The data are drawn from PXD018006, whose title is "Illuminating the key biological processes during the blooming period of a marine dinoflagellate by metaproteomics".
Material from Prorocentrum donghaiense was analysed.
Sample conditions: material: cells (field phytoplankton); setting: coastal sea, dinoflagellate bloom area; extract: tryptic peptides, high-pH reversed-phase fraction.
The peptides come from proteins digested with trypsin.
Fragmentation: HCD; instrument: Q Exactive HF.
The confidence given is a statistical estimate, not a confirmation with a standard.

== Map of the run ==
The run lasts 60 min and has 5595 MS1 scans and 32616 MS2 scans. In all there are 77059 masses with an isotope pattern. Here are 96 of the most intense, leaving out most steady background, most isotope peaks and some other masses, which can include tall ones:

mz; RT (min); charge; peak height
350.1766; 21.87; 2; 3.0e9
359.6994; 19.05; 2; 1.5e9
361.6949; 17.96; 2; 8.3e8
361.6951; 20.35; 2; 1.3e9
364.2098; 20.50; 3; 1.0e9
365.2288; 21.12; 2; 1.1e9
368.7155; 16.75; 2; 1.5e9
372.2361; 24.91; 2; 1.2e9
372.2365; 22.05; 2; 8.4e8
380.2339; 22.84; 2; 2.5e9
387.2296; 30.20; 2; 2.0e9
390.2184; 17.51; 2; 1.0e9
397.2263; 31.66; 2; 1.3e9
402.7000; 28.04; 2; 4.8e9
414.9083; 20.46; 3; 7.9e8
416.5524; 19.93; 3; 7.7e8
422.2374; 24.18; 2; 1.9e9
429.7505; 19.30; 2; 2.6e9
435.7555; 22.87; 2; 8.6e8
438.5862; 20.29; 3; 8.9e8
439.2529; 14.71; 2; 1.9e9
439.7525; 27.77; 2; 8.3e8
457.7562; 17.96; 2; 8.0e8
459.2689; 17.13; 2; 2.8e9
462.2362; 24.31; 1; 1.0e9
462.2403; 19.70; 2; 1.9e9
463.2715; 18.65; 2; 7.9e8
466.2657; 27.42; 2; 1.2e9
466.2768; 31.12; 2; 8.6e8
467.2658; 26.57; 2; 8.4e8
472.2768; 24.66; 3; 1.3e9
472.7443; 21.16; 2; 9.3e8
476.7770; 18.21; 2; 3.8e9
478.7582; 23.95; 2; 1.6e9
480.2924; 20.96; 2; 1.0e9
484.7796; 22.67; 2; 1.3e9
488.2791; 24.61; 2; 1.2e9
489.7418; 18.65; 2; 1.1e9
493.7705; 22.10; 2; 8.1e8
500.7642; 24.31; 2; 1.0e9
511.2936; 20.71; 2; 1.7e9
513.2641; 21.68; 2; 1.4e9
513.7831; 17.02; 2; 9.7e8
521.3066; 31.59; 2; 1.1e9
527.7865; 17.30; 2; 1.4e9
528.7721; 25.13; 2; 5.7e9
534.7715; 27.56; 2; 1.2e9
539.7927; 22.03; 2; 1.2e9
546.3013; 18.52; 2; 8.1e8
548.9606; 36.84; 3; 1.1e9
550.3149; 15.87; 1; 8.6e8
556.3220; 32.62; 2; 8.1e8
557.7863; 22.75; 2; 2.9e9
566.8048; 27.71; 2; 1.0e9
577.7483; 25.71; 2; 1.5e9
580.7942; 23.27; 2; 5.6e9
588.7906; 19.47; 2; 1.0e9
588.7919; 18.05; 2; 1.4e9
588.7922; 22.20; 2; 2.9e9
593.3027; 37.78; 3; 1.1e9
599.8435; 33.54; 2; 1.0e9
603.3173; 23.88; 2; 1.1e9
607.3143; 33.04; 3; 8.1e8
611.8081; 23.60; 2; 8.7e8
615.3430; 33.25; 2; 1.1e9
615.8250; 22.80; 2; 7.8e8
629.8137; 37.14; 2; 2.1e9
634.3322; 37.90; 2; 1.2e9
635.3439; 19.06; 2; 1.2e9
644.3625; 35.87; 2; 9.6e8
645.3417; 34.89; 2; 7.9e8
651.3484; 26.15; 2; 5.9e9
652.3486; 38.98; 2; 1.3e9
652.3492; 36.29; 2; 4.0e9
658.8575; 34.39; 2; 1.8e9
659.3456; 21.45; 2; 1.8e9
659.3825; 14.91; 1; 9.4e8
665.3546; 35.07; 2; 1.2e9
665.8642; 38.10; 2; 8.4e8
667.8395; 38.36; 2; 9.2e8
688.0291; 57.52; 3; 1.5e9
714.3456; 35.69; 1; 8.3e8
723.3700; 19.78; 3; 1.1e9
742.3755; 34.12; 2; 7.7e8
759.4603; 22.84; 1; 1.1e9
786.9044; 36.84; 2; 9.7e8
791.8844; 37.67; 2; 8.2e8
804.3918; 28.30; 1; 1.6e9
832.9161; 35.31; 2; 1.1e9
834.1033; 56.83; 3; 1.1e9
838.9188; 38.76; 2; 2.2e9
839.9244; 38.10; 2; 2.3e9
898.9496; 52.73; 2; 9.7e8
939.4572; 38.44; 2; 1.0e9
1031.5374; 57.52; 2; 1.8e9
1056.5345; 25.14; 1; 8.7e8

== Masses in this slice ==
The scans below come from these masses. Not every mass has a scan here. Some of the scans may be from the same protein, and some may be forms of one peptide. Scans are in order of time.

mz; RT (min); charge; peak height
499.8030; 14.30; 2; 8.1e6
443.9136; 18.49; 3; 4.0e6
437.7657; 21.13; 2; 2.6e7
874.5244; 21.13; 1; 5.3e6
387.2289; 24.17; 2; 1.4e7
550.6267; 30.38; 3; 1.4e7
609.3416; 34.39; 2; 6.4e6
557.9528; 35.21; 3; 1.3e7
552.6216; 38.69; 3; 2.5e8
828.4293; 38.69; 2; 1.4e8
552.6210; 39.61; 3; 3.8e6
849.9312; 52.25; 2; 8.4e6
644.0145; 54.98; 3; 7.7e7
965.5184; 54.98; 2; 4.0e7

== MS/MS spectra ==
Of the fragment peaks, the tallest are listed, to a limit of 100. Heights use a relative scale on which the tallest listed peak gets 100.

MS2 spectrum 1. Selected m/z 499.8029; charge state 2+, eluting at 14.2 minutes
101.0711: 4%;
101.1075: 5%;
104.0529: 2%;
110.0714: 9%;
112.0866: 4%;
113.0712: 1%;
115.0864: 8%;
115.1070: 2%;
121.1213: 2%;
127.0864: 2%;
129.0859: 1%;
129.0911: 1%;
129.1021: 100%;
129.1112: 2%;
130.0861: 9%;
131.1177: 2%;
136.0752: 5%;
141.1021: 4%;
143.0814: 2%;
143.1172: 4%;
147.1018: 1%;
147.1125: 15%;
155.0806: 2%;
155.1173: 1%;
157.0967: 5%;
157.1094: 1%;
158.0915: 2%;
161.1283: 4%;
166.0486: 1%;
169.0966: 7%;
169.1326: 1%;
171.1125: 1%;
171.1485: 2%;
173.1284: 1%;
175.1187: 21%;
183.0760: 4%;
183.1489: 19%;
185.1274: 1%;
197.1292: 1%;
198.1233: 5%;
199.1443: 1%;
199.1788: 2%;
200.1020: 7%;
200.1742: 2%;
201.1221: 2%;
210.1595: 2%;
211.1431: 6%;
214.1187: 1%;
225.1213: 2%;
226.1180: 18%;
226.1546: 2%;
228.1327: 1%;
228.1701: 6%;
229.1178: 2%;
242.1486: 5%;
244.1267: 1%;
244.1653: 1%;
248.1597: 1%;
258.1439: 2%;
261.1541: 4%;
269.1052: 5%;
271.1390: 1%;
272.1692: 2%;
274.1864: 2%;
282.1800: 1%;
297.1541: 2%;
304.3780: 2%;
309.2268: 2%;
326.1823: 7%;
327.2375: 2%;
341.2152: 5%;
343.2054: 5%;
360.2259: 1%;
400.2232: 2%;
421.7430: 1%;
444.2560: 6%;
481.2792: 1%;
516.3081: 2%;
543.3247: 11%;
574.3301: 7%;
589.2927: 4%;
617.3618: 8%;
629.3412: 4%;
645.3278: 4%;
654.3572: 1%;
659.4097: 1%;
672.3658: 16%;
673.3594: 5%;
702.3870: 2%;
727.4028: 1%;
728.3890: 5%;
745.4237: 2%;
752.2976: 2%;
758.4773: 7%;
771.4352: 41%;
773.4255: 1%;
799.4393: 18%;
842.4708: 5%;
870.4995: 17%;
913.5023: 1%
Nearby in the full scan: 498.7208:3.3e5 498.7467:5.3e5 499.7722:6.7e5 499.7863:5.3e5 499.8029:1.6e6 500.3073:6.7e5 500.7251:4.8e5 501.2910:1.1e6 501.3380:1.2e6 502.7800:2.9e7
Marked peaks: 101.1075 -> a1, 112.0866 -> imm R-NH3, 157.1094 -> y1-H2O, 158.0915 -> y1-NH3, 175.1187 -> y1, 200.1742 -> a2, 210.1595 -> b2-H2O, 211.1431 -> b2-NH3, 214.1187 -> y4-NH3++, 228.1701 -> b2, 272.1692 -> y5++, 309.2268 -> b3-H2O, 326.1823 -> y3-NH3, 327.2375 -> b3, 343.2054 -> y3, 444.2560 -> y4, 543.3247 -> y5, 654.3572 -> y6-H2O, 672.3658 -> y6, 771.4352 -> y7, 870.4995 -> y8
Sequence: KVVEVTPAR
Conf.: 0.99
Runners-up: nothing close
From: RRM domain-containing protein (PCOR1329_LOCUS30819, A0ABN9SME9, Prorocentrum cordatum)

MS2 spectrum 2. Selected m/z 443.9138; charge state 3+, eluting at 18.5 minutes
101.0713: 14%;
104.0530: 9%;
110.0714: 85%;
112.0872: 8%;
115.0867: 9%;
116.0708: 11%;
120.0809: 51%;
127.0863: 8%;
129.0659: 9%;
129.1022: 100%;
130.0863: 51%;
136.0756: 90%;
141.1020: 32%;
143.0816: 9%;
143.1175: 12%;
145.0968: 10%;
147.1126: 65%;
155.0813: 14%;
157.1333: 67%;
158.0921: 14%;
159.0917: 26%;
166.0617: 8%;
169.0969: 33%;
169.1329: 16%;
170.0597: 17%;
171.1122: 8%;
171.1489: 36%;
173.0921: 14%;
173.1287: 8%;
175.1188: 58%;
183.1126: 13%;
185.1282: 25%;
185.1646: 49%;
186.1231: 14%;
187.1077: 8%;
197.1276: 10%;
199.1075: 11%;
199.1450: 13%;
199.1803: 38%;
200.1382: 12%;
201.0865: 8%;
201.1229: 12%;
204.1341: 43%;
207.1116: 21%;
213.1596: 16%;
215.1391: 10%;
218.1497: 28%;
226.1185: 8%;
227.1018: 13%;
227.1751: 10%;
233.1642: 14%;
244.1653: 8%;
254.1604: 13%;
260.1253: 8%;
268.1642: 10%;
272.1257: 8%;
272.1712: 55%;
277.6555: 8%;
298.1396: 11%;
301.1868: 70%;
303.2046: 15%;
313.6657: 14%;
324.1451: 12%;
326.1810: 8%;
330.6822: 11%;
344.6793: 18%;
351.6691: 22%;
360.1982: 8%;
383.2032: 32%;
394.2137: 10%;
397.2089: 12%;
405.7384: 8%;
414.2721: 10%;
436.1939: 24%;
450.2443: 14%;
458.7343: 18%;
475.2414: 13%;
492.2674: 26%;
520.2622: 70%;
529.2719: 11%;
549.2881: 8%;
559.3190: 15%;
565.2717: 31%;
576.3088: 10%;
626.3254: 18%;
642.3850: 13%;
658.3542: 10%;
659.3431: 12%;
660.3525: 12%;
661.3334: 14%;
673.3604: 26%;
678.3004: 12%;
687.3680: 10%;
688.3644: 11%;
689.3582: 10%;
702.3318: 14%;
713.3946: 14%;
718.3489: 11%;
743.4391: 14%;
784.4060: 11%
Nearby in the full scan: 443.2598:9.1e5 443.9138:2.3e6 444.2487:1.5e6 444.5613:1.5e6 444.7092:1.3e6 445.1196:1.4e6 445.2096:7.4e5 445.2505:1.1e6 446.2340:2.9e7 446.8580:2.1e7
Marked peaks: 110.0714 -> imm H, 112.0872 -> imm R-NH3, 129.1022 -> y1-H2O, 130.0863 -> y1-NH3, 147.1126 -> y1, 186.1231 -> y2-H2O, 187.1077 -> y2-NH3, 204.1341 -> y2, 254.1604 -> b2, 268.1642 -> PAV internal, 301.1868 -> y3, 344.6793 -> b6++, 383.2032 -> b3, 394.2137 -> b7++, 397.2089 -> PAVE internal, 405.7384 -> y8++, 414.2721 -> y4, 458.7343 -> b8++, 492.2674 -> a4, 520.2622 -> b4, 642.3850 -> y6
Sequence: RPEHPAVELPGK
Conf.: 0.99
Runners-up: nothing close
From: Uncharacterized protein (PCOR1329_LOCUS67783, A0ABN9WIY2, Prorocentrum cordatum)

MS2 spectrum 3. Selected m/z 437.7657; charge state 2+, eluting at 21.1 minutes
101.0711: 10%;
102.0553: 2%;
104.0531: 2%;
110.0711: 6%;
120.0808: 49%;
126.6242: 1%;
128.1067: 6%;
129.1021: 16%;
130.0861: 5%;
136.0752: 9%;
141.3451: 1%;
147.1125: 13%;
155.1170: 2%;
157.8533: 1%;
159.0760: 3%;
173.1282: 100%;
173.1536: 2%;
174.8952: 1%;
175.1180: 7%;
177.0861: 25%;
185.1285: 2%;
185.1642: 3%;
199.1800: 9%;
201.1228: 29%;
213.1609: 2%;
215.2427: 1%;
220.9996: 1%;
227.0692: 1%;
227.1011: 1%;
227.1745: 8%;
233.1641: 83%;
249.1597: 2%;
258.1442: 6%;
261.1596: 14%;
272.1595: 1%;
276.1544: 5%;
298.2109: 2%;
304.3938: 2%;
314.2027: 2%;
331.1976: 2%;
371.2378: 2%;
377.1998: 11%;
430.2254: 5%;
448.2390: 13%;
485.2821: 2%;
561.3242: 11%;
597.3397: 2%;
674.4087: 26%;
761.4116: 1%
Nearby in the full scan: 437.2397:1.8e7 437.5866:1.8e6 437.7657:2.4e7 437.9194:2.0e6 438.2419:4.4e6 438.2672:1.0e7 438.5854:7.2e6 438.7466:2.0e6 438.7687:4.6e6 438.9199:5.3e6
Marked peaks: 102.0553 -> imm E, 129.1021 -> y1-H2O, 130.0861 -> y1-NH3, 147.1125 -> y1, 173.1282 -> a2, 185.1285 -> LA internal, 185.1642 -> VL-CO internal, 199.1800 -> LL-CO internal, 201.1228 -> b2, 213.1609 -> VL internal, 227.1745 -> LL internal, 258.1442 -> y2-H2O, 272.1595 -> y5-H2O++, 276.1544 -> y2, 298.2109 -> LLA internal, 314.2027 -> b3, 377.1998 -> y3, 430.2254 -> y4-H2O, 448.2390 -> y4, 561.3242 -> y5, 674.4087 -> y6
Sequence: TVLLATEK
Conf.: 0.99
Runners-up: nothing close
From: Phosphoglycerate dehydrogenase (PCOR1329_LOCUS42855, A0ABN9TVY6, Prorocentrum cordatum)

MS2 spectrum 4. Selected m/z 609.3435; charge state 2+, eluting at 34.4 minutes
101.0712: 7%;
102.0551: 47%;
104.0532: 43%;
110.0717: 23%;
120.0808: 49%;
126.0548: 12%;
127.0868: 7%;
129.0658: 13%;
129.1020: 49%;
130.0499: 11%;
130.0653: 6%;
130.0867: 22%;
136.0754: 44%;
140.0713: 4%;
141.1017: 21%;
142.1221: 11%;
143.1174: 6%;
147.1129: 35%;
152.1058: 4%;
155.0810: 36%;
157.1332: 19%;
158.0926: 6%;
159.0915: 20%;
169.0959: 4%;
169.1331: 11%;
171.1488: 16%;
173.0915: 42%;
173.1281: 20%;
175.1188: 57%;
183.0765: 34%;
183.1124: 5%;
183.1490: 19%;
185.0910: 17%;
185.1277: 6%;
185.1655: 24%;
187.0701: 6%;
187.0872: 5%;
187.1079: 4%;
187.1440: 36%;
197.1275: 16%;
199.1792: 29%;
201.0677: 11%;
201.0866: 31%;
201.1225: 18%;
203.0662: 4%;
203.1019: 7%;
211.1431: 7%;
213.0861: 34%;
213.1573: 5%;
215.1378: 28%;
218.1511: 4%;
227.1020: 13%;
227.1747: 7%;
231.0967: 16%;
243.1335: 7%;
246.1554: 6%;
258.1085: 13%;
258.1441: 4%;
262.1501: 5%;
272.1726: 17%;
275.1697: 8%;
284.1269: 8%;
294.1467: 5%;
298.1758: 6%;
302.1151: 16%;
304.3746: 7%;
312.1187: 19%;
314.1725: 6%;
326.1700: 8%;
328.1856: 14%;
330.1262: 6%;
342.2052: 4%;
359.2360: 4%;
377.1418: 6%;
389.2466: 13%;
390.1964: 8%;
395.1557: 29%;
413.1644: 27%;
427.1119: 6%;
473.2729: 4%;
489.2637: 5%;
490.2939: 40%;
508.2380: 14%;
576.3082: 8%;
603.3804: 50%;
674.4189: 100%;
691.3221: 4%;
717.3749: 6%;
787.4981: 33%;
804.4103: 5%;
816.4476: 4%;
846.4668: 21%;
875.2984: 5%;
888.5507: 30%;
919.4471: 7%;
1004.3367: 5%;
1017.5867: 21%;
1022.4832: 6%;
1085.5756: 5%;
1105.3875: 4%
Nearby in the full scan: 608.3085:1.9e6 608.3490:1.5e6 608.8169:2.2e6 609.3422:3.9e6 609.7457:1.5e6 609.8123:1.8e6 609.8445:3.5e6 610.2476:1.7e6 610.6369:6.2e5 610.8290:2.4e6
Marked peaks: 102.0551 -> a1, 158.0926 -> y1-NH3, 173.0915 -> a2, 175.1188 -> y1, 183.0765 -> b2-H2O, 201.0866 -> b2, 312.1187 -> b3-H2O, 330.1262 -> b3, 389.2466 -> y3, 413.1644 -> b4-H2O, 473.2729 -> y4-NH3, 490.2939 -> y4, 603.3804 -> y5, 674.4189 -> y6, 787.4981 -> y7, 888.5507 -> y8, 1017.5867 -> y9
Sequence: EAETLALTTLR
Conf.: 0.90
Runners-up: nothing close
From: Proteasome alpha-type subunits domain-containing protein (PCOR1329_LOCUS19289, A0ABN9RCJ1, Prorocentrum cordatum)

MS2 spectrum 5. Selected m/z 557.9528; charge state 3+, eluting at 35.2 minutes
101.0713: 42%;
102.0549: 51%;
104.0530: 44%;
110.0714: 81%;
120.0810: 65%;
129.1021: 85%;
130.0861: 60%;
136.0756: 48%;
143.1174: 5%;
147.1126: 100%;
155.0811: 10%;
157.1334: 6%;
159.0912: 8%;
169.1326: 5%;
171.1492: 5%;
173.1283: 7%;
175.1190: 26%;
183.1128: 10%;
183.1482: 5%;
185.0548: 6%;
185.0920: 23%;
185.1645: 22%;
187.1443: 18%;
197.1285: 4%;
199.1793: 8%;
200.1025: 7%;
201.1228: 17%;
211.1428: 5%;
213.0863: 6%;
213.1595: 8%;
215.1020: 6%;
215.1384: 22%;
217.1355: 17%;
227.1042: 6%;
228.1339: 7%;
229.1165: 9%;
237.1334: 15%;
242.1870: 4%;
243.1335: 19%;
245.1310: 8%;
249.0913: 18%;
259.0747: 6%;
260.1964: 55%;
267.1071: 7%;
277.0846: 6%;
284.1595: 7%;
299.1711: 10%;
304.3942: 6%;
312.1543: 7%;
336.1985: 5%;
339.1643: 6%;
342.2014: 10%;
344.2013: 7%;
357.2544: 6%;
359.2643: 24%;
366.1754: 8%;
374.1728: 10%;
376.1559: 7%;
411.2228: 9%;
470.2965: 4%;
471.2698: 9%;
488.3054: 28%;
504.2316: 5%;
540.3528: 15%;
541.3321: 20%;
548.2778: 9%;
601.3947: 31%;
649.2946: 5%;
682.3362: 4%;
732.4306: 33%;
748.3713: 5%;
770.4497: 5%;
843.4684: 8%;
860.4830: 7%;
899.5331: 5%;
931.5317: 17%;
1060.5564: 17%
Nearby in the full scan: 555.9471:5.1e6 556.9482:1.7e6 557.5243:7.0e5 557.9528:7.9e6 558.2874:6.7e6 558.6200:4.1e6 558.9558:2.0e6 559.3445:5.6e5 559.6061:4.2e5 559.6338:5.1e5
Marked peaks: 101.0713 -> imm Q, 102.0549 -> imm E, 104.0530 -> imm M, 110.0714 -> imm H, 129.1021 -> y1-H2O, 130.0861 -> y1-NH3, 147.1126 -> y1, 185.1645 -> VL-CO internal, 200.1025 -> AQ internal, 201.1228 -> EV-CO internal, 213.0863 -> b2-CH4SO, 213.1595 -> VL internal, 215.1384 -> LE-CO internal, 217.1355 -> ML-CO internal, 229.1165 -> EV internal, 237.1334 -> VH internal, 242.1870 -> y2-H2O, 243.1335 -> LE internal, 245.1310 -> ML internal, 249.0913 -> a2, 259.0747 -> b2-H2O, 260.1964 -> y2, 267.1071 -> HE internal, 277.0846 -> b2, 312.1543 -> b3-CH4SO, 342.2014 -> LEV internal, 359.2643 -> y3, 366.1754 -> VHE internal, 374.1728 -> MLE internal, 376.1559 -> b3, 411.2228 -> b4-CH4SO, 470.2965 -> y4-H2O, 488.3054 -> y4, 548.2778 -> b5-CH4SO, 601.3947 -> y5, 732.4306 -> y6, 843.4684 -> y7-NH3, 860.4830 -> y7, 931.5317 -> y8, 1060.5564 -> y9
Sequence: M(ox)EVVHEAQMLEVLK
Conf.: 0.99
Runners-up: nothing close
From: Phosphoglycerate dehydrogenase (PCOR1329_LOCUS42855, A0ABN9TVY6, Prorocentrum cordatum)

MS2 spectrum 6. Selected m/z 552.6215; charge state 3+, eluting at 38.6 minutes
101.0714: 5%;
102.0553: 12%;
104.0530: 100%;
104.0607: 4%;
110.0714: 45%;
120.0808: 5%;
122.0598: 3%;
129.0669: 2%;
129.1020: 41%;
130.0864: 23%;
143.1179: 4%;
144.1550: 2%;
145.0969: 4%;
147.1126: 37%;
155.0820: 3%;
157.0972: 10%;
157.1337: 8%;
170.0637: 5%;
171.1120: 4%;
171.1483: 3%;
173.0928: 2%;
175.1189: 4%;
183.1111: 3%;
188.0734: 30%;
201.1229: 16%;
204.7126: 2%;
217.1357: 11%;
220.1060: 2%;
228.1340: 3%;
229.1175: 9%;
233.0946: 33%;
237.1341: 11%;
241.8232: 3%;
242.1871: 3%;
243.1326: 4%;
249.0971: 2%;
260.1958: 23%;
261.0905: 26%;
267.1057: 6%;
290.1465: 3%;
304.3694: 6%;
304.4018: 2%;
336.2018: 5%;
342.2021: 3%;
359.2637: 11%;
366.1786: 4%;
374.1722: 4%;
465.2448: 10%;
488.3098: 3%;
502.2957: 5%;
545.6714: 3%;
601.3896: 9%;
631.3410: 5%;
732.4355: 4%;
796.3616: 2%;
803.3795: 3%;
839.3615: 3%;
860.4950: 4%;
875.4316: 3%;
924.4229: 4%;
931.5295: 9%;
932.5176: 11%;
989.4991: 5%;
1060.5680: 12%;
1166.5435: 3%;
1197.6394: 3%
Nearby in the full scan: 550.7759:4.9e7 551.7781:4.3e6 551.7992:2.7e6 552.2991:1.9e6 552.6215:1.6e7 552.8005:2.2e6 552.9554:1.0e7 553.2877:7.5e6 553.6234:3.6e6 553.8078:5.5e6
Against scan 5, the neutral mass is about 15.99 Da lighter. Shared peaks include scan 5's y2, y3, y4, y5, y6, y7, y8 and y9. Shifted by that mass: scan 5's b2 to 261.0905.
Marked peaks: 101.0714 -> imm Q, 102.0553 -> imm E, 104.0530 -> imm M, 110.0714 -> imm H, 129.1020 -> y1-H2O, 130.0864 -> y1-NH3, 147.1126 -> y1, 201.1229 -> EV-CO internal, 229.1175 -> EV internal, 233.0946 -> a2, 237.1341 -> VH internal, 242.1871 -> y2-H2O, 243.1326 -> LE internal, 260.1958 -> y2, 261.0905 -> b2, 336.2018 -> VVH internal, 342.2021 -> LEV internal, 359.2637 -> y3, 366.1786 -> VHE internal, 374.1722 -> MLE internal, 465.2448 -> EVVH internal, 488.3098 -> y4, 601.3896 -> y5, 732.4355 -> y6, 796.3616 -> b7, 860.4950 -> y7, 924.4229 -> b8, 931.5295 -> y8, 1060.5680 -> y9, 1197.6394 -> y10
Sequence: MEVVHEAQMLEVLK
Conf.: 0.99
Runners-up: nothing close
From: Phosphoglycerate dehydrogenase (PCOR1329_LOCUS42855, A0ABN9TVY6, Prorocentrum cordatum)

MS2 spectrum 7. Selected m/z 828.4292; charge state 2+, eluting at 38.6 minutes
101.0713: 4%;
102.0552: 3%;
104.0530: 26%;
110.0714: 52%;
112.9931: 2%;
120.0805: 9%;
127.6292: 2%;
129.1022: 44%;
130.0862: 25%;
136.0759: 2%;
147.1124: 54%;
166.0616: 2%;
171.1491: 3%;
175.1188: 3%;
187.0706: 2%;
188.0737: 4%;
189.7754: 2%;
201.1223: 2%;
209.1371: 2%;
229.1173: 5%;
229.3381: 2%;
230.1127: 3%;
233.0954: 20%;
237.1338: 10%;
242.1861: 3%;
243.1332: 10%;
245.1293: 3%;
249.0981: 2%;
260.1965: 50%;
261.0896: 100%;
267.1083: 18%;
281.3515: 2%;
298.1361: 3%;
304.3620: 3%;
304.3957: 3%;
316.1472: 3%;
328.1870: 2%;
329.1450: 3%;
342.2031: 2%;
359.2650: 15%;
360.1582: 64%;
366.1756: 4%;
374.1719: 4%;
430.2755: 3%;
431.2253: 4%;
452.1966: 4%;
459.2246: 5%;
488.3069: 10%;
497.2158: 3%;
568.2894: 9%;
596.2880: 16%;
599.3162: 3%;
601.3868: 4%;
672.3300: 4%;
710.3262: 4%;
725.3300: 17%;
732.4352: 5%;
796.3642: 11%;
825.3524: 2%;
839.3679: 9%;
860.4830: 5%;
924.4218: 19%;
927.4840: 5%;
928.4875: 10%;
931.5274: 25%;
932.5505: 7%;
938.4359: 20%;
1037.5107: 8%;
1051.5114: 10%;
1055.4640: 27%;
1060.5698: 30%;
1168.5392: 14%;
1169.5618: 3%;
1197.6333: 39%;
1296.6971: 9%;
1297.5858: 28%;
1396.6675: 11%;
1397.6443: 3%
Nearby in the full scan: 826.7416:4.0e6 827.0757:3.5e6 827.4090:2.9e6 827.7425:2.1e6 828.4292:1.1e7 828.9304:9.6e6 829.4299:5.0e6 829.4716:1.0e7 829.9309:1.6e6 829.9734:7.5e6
Same neutral mass as scan 6, in a different charge state and at about the same time. The peaks in common include that scan's y3, y4, y5, y6, y7, y8, y9 and y10.
Marked peaks: 101.0713 -> imm Q, 102.0552 -> imm E, 104.0530 -> imm M, 110.0714 -> imm H, 129.1022 -> y1-H2O, 130.0862 -> y1-NH3, 147.1124 -> y1, 201.1223 -> EV-CO internal, 229.1173 -> EV internal, 233.0954 -> a2, 237.1338 -> VH internal, 242.1861 -> y2-H2O, 243.1332 -> LE internal, 245.1293 -> ML internal, 249.0981 -> HE-H2O internal, 260.1965 -> y2, 261.0896 -> b2, 267.1083 -> HE internal, 328.1870 -> EVV internal, 329.1450 -> EAQ internal, 342.2031 -> LEV internal, 359.2650 -> y3, 360.1582 -> b3, 366.1756 -> VHE internal, 374.1719 -> MLE internal, 459.2246 -> b4, 488.3069 -> y4, 568.2894 -> a5, 596.2880 -> b5, 599.3162 -> y10++, 601.3868 -> y5, 725.3300 -> b6, 732.4352 -> y6, 796.3642 -> b7, 860.4830 -> y7, 924.4218 -> b8, 931.5274 -> y8, 1055.4640 -> b9, 1060.5698 -> y9, 1168.5392 -> b10, 1197.6333 -> y10, 1296.6971 -> y11, 1297.5858 -> b11, 1396.6675 -> b12
Sequence: MEVVHEAQMLEVLK
Conf.: 0.99
Runners-up: nothing close
From: Phosphoglycerate dehydrogenase (PCOR1329_LOCUS42855, A0ABN9TVY6, Prorocentrum cordatum)

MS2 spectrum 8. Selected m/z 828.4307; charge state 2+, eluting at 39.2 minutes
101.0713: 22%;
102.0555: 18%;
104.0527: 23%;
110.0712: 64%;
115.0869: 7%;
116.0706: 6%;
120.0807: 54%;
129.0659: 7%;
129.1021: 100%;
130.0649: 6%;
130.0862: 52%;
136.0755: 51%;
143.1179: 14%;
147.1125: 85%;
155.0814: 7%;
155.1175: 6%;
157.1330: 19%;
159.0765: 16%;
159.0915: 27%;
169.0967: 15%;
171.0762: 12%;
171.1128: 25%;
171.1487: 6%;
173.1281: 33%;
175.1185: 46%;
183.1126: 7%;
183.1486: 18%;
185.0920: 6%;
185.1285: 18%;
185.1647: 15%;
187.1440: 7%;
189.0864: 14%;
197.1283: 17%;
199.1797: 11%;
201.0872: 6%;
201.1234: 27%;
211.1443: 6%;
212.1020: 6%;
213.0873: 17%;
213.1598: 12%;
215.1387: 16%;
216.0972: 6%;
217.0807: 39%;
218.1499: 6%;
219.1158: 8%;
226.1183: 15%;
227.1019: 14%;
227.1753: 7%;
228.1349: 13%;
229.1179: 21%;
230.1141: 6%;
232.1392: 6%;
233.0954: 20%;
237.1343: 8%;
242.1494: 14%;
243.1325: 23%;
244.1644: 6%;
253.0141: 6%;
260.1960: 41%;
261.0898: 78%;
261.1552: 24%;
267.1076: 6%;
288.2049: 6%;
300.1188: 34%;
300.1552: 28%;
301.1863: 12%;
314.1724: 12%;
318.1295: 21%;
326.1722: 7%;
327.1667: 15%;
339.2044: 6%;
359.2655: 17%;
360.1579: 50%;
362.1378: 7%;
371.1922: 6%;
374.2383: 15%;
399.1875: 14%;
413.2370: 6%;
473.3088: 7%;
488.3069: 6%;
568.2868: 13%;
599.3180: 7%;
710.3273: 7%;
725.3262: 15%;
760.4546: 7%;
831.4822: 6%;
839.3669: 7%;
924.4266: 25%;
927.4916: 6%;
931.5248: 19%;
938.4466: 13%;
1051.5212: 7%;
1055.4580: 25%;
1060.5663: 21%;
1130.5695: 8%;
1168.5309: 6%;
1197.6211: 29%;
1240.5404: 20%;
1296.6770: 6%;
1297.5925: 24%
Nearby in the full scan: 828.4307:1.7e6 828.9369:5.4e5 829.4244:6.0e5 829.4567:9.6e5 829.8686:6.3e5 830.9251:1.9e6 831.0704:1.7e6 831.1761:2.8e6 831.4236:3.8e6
Same precursor as scan 7. The peaks in common include scan 7's y1, y2, y3, y4, y8, y9, y10 and y10++.
Marked peaks: 101.0713 -> imm Q, 102.0555 -> imm E, 104.0527 -> imm M, 110.0712 -> imm H, 129.1021 -> y1-H2O, 130.0862 -> y1-NH3, 147.1125 -> y1, 233.0954 -> a2, 260.1960 -> y2, 261.0898 -> b2, 359.2655 -> y3, 360.1579 -> b3, 488.3069 -> y4, 599.3180 -> y10++, 725.3262 -> b6, 924.4266 -> b8, 931.5248 -> y8, 1055.4580 -> b9, 1060.5663 -> y9, 1197.6211 -> y10, 1297.5925 -> b11
Sequence: MEVVHEAQMLEVLK
Conf.: 0.99
Runners-up: nothing close
From: Phosphoglycerate dehydrogenase (PCOR1329_LOCUS42855, A0ABN9TVY6, Prorocentrum cordatum)

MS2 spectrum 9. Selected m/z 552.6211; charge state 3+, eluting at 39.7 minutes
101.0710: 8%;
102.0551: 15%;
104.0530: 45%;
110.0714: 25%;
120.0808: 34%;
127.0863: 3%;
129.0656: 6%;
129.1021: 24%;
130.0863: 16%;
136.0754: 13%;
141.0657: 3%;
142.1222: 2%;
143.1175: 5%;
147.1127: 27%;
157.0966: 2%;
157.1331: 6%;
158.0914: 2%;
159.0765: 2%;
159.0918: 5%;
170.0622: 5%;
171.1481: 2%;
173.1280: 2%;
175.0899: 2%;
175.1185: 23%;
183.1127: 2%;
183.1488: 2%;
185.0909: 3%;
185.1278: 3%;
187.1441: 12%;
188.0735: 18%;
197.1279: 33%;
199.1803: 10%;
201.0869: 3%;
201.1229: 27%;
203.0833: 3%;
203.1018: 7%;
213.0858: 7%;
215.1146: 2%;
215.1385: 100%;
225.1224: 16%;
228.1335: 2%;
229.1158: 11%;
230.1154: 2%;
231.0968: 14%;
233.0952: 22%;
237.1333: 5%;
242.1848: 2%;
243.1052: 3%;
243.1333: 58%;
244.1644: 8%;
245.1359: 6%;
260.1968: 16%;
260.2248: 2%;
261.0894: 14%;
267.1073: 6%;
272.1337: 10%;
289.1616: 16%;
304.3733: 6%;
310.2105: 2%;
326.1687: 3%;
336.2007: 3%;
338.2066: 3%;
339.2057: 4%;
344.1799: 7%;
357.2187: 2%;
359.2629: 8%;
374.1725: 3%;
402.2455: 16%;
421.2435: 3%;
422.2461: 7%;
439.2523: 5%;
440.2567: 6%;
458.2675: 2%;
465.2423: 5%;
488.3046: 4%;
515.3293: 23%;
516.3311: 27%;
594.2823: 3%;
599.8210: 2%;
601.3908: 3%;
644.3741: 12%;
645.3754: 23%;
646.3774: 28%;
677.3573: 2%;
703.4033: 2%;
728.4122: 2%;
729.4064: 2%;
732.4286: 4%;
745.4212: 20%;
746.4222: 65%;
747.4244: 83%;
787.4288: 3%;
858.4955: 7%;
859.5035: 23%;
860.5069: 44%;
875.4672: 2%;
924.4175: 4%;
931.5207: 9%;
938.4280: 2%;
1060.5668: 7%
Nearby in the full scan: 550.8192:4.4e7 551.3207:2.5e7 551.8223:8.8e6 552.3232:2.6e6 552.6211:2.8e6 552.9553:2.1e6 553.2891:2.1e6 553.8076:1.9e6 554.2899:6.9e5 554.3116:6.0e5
Same precursor as scan 6. Shared peaks include scan 6's y1, y2, y3, y4, y5, y6, y8 and y9.
Marked peaks: 101.0710 -> imm Q, 102.0551 -> imm E, 104.0530 -> imm M, 110.0714 -> imm H, 129.1021 -> y1-H2O, 130.0863 -> y1-NH3, 147.1127 -> y1, 233.0952 -> a2, 242.1848 -> y2-H2O, 260.1968 -> y2, 261.0894 -> b2, 336.2007 -> VVH internal, 359.2629 -> y3, 374.1725 -> MLE internal, 465.2423 -> EVVH internal, 488.3046 -> y4, 601.3908 -> y5, 732.4286 -> y6, 924.4175 -> b8, 931.5207 -> y8, 1060.5668 -> y9
Sequence: MEVVHEAQMLEVLK
Conf.: 0.99
Runners-up: nothing close
From: Phosphoglycerate dehydrogenase (PCOR1329_LOCUS42855, A0ABN9TVY6, Prorocentrum cordatum)

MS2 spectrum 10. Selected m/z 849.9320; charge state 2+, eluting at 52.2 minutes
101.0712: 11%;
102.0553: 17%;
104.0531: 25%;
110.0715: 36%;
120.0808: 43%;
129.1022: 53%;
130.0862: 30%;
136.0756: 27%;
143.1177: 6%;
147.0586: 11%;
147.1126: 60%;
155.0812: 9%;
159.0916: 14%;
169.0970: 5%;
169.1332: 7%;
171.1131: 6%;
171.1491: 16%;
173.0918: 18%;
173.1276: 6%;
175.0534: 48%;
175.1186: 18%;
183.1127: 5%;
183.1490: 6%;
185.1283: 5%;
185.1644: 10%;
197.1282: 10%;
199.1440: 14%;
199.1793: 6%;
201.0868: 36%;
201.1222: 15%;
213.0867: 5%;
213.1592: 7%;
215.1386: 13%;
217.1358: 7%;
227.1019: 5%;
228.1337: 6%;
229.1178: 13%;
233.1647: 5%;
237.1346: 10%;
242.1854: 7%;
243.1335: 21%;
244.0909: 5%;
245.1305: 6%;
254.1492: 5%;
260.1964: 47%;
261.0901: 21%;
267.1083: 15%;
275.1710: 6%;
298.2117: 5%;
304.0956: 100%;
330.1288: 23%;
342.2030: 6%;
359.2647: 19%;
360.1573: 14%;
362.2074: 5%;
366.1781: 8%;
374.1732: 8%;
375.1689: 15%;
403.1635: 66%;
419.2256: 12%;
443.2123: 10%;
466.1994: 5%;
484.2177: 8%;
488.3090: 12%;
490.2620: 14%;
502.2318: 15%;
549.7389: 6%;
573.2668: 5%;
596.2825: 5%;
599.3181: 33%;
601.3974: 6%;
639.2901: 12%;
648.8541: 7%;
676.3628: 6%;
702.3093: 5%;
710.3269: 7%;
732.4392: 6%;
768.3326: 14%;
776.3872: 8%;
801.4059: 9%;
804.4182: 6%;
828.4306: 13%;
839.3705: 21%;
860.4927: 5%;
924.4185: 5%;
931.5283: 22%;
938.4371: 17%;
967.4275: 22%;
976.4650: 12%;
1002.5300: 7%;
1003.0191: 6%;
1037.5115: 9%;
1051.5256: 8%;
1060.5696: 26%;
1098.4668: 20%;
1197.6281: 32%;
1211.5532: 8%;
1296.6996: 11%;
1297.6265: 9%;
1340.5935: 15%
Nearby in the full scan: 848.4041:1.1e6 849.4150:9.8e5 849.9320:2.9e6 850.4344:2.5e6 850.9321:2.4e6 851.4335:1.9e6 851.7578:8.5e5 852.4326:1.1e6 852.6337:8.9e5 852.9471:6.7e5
Against scan 8, this peptide measures about 43.00 Da heavier. Shared peaks include that scan's y1, y2, y3, y4, y8, y9, y10 and y10++. Shifted by that mass: scan 8's b2 to 304.0956, b3 to 403.1635, b6 to 768.3326, b8 to 967.4275, b9 to 1098.4668.
Marked peaks: 101.0712 -> imm Q, 102.0553 -> imm E, 104.0531 -> imm M, 110.0715 -> imm H, 129.1022 -> y1-H2O, 130.0862 -> y1-NH3, 147.0586 -> a1, 147.1126 -> y1, 171.1491 -> VV-CO internal, 173.0918 -> EA-CO internal, 175.0534 -> b1, 185.1644 -> VL-CO internal, 199.1440 -> VV internal, 201.0868 -> EA internal, 201.1222 -> EV-CO internal, 213.1592 -> VL internal, 215.1386 -> LE-CO internal, 217.1358 -> ML-CO internal, 229.1178 -> EV internal, 237.1346 -> VH internal, 242.1854 -> y2-H2O, 243.1335 -> LE internal, 245.1305 -> ML internal, 260.1964 -> y2, 267.1083 -> HE internal, 304.0956 -> b2, 342.2030 -> LEV internal, 359.2647 -> y3, 366.1781 -> VHE internal, 374.1732 -> MLE internal, 375.1689 -> a3, 403.1635 -> b3, 484.2177 -> b8++, 488.3090 -> y4, 502.2318 -> b4, 549.7389 -> b9++, 599.3181 -> y10++, 601.3974 -> y5, 639.2901 -> b5, 648.8541 -> y11++, 768.3326 -> b6, 839.3705 -> b7, 860.4927 -> y7, 931.5283 -> y8, 967.4275 -> b8, 1060.5696 -> y9, 1098.4668 -> b9, 1197.6281 -> y10, 1211.5532 -> b10, 1296.6996 -> y11, 1340.5935 -> b11
Sequence: (carb)-MEVVHEAQMLEVLK
Conf.: 0.90
Runners-up: nothing close
From: Phosphoglycerate dehydrogenase (PCOR1329_LOCUS42855, A0ABN9TVY6, Prorocentrum cordatum)

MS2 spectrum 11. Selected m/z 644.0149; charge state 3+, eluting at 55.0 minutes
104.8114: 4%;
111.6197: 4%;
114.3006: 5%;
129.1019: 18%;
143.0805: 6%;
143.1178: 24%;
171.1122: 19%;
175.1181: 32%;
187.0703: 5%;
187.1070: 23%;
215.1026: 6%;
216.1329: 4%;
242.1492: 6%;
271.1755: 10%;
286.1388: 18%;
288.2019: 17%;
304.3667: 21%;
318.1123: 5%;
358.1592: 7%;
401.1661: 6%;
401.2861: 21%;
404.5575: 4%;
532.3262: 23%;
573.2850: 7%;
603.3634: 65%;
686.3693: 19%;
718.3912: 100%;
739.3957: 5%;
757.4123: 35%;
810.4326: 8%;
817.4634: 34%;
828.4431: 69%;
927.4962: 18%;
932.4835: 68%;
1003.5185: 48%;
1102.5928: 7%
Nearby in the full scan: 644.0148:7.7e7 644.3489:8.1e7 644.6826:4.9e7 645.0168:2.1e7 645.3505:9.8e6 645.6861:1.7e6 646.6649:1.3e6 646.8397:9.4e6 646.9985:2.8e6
Marked peaks: 143.0805 -> AA internal, 143.1178 -> AV-CO internal, 171.1122 -> AV internal, 175.1181 -> y1, 187.0703 -> AD internal, 187.1070 -> DV-CO internal, 215.1026 -> DV internal, 216.1329 -> b2, 242.1492 -> AAV internal, 271.1755 -> y2-NH3, 286.1388 -> VAD internal, 288.2019 -> y2, 318.1123 -> DAM internal, 358.1592 -> DEL internal, 401.1661 -> ADVD internal, 401.2861 -> y3, 532.3262 -> y4, 573.2850 -> b5, 603.3634 -> y5, 686.3693 -> b6, 718.3912 -> y6, 739.3957 -> b7-H2O, 757.4123 -> b7, 810.4326 -> b8-H2O, 817.4634 -> y7, 828.4431 -> b8, 932.4835 -> y8, 1003.5185 -> y9, 1102.5928 -> y10
Sequence: SKDELLAAVADVDAMIIR
Conf.: 0.99
Runners-up: nothing close
From: Phosphoglycerate dehydrogenase (PCOR1329_LOCUS42855, A0ABN9TVY6, Prorocentrum cordatum)

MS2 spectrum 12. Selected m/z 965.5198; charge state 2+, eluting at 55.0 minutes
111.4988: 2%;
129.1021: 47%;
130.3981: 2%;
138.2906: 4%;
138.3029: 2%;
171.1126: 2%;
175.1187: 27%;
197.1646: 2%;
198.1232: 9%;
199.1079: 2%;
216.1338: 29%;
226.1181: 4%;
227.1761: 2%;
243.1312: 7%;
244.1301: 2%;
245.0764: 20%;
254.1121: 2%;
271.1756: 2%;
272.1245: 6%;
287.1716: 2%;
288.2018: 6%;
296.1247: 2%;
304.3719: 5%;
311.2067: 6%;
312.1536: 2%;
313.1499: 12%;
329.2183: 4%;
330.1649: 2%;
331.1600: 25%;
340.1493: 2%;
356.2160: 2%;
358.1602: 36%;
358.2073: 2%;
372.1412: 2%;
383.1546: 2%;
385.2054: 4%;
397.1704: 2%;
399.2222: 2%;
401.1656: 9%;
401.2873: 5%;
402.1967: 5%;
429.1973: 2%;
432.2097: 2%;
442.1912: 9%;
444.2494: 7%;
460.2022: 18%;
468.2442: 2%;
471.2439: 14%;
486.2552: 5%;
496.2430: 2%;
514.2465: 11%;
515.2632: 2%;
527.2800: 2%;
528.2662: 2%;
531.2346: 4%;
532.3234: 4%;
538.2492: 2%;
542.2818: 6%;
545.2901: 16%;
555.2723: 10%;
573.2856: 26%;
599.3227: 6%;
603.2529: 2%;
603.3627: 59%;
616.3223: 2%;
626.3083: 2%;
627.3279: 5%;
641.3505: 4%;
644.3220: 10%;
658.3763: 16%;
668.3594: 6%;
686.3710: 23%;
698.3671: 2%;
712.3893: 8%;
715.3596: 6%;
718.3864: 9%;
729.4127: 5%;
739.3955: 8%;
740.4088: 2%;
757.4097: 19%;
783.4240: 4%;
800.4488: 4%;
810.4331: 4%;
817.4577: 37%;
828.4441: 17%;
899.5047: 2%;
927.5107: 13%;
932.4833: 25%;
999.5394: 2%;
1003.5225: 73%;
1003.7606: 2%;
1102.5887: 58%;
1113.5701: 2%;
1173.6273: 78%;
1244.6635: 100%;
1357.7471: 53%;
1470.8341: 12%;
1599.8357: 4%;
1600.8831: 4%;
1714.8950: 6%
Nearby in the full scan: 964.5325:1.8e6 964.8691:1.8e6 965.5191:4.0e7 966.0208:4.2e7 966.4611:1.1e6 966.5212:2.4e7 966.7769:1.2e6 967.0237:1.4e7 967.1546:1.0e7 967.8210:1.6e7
Same neutral mass as scan 11, in a different charge state and at about the same time. Recurring here: that scan's y3, y4, y5, y6, y7, y8, y9 and y10.
Marked peaks: 171.1126 -> AV internal, 175.1187 -> y1, 198.1232 -> b2-H2O, 199.1079 -> b2-NH3, 216.1338 -> b2, 227.1761 -> LL internal, 243.1312 -> EL internal, 244.1301 -> KD internal, 245.0764 -> DE internal, 271.1756 -> y2-NH3, 288.2018 -> y2, 313.1499 -> b3-H2O, 331.1600 -> b3, 340.1493 -> DEL-H2O internal, 356.2160 -> ELL internal, 358.1602 -> DEL internal, 385.2054 -> VADV internal, 401.1656 -> ADVD internal, 401.2873 -> y3, 432.2097 -> a4, 442.1912 -> b4-H2O, 460.2022 -> b4, 471.2439 -> DELL internal, 486.2552 -> KDEL internal, 532.3234 -> y4, 545.2901 -> a5, 555.2723 -> b5-H2O, 573.2856 -> b5, 603.3627 -> y5, 658.3763 -> a6, 668.3594 -> b6-H2O, 686.3710 -> b6, 718.3864 -> y6, 729.4127 -> a7, 739.3955 -> b7-H2O, 757.4097 -> b7, 800.4488 -> a8, 810.4331 -> b8-H2O, 817.4577 -> y7, 828.4441 -> b8, 927.5107 -> b9, 932.4833 -> y8, 1003.5225 -> y9, 1102.5887 -> y10, 1113.5701 -> b11, 1173.6273 -> y11, 1244.6635 -> y12, 1357.7471 -> y13, 1470.8341 -> y14, 1714.8950 -> y16
Sequence: SKDELLAAVADVDAMIIR
Conf.: 0.99
Runners-up: nothing close
From: Phosphoglycerate dehydrogenase (PCOR1329_LOCUS42855, A0ABN9TVY6, Prorocentrum cordatum)

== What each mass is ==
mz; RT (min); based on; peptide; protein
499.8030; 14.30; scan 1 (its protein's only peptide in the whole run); KVVEVTPAR; RRM domain-containing protein (A0ABN9SME9) (rests on one peptide)
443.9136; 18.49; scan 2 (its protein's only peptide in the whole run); RPEHPAVELPGK; Uncharacterized protein (A0ABN9WIY2) (rests on one peptide)
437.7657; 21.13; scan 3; TVLLATEK; Phosphoglycerate dehydrogenase (A0ABN9TVY6)
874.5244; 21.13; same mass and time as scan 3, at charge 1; TVLLATEK; Phosphoglycerate dehydrogenase (A0ABN9TVY6)
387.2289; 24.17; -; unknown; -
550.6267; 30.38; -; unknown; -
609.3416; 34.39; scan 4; EAETLALTTLR; Proteasome alpha-type subunits domain-containing protein (A0ABN9RCJ1)
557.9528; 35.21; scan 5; M(ox)EVVHEAQMLEVLK; Phosphoglycerate dehydrogenase (A0ABN9TVY6)
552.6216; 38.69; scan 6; MEVVHEAQMLEVLK; Phosphoglycerate dehydrogenase (A0ABN9TVY6)
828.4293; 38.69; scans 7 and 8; MEVVHEAQMLEVLK; Phosphoglycerate dehydrogenase (A0ABN9TVY6)
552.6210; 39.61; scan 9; MEVVHEAQMLEVLK; Phosphoglycerate dehydrogenase (A0ABN9TVY6)
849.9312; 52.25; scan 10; (carb)-MEVVHEAQMLEVLK; Phosphoglycerate dehydrogenase (A0ABN9TVY6)
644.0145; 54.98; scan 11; SKDELLAAVADVDAMIIR; Phosphoglycerate dehydrogenase (A0ABN9TVY6)
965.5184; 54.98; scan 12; SKDELLAAVADVDAMIIR; Phosphoglycerate dehydrogenase (A0ABN9TVY6)

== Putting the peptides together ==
- Scans 3, 5, 6, 7, 8, 9, 10, 11 and 12: 3 peptides of Phosphoglycerate dehydrogenase (PCOR1329_LOCUS42855, A0ABN9TVY6, Prorocentrum cordatum). These scans cover residues 10-17, 46-63 and 232-245 of its 317 residues.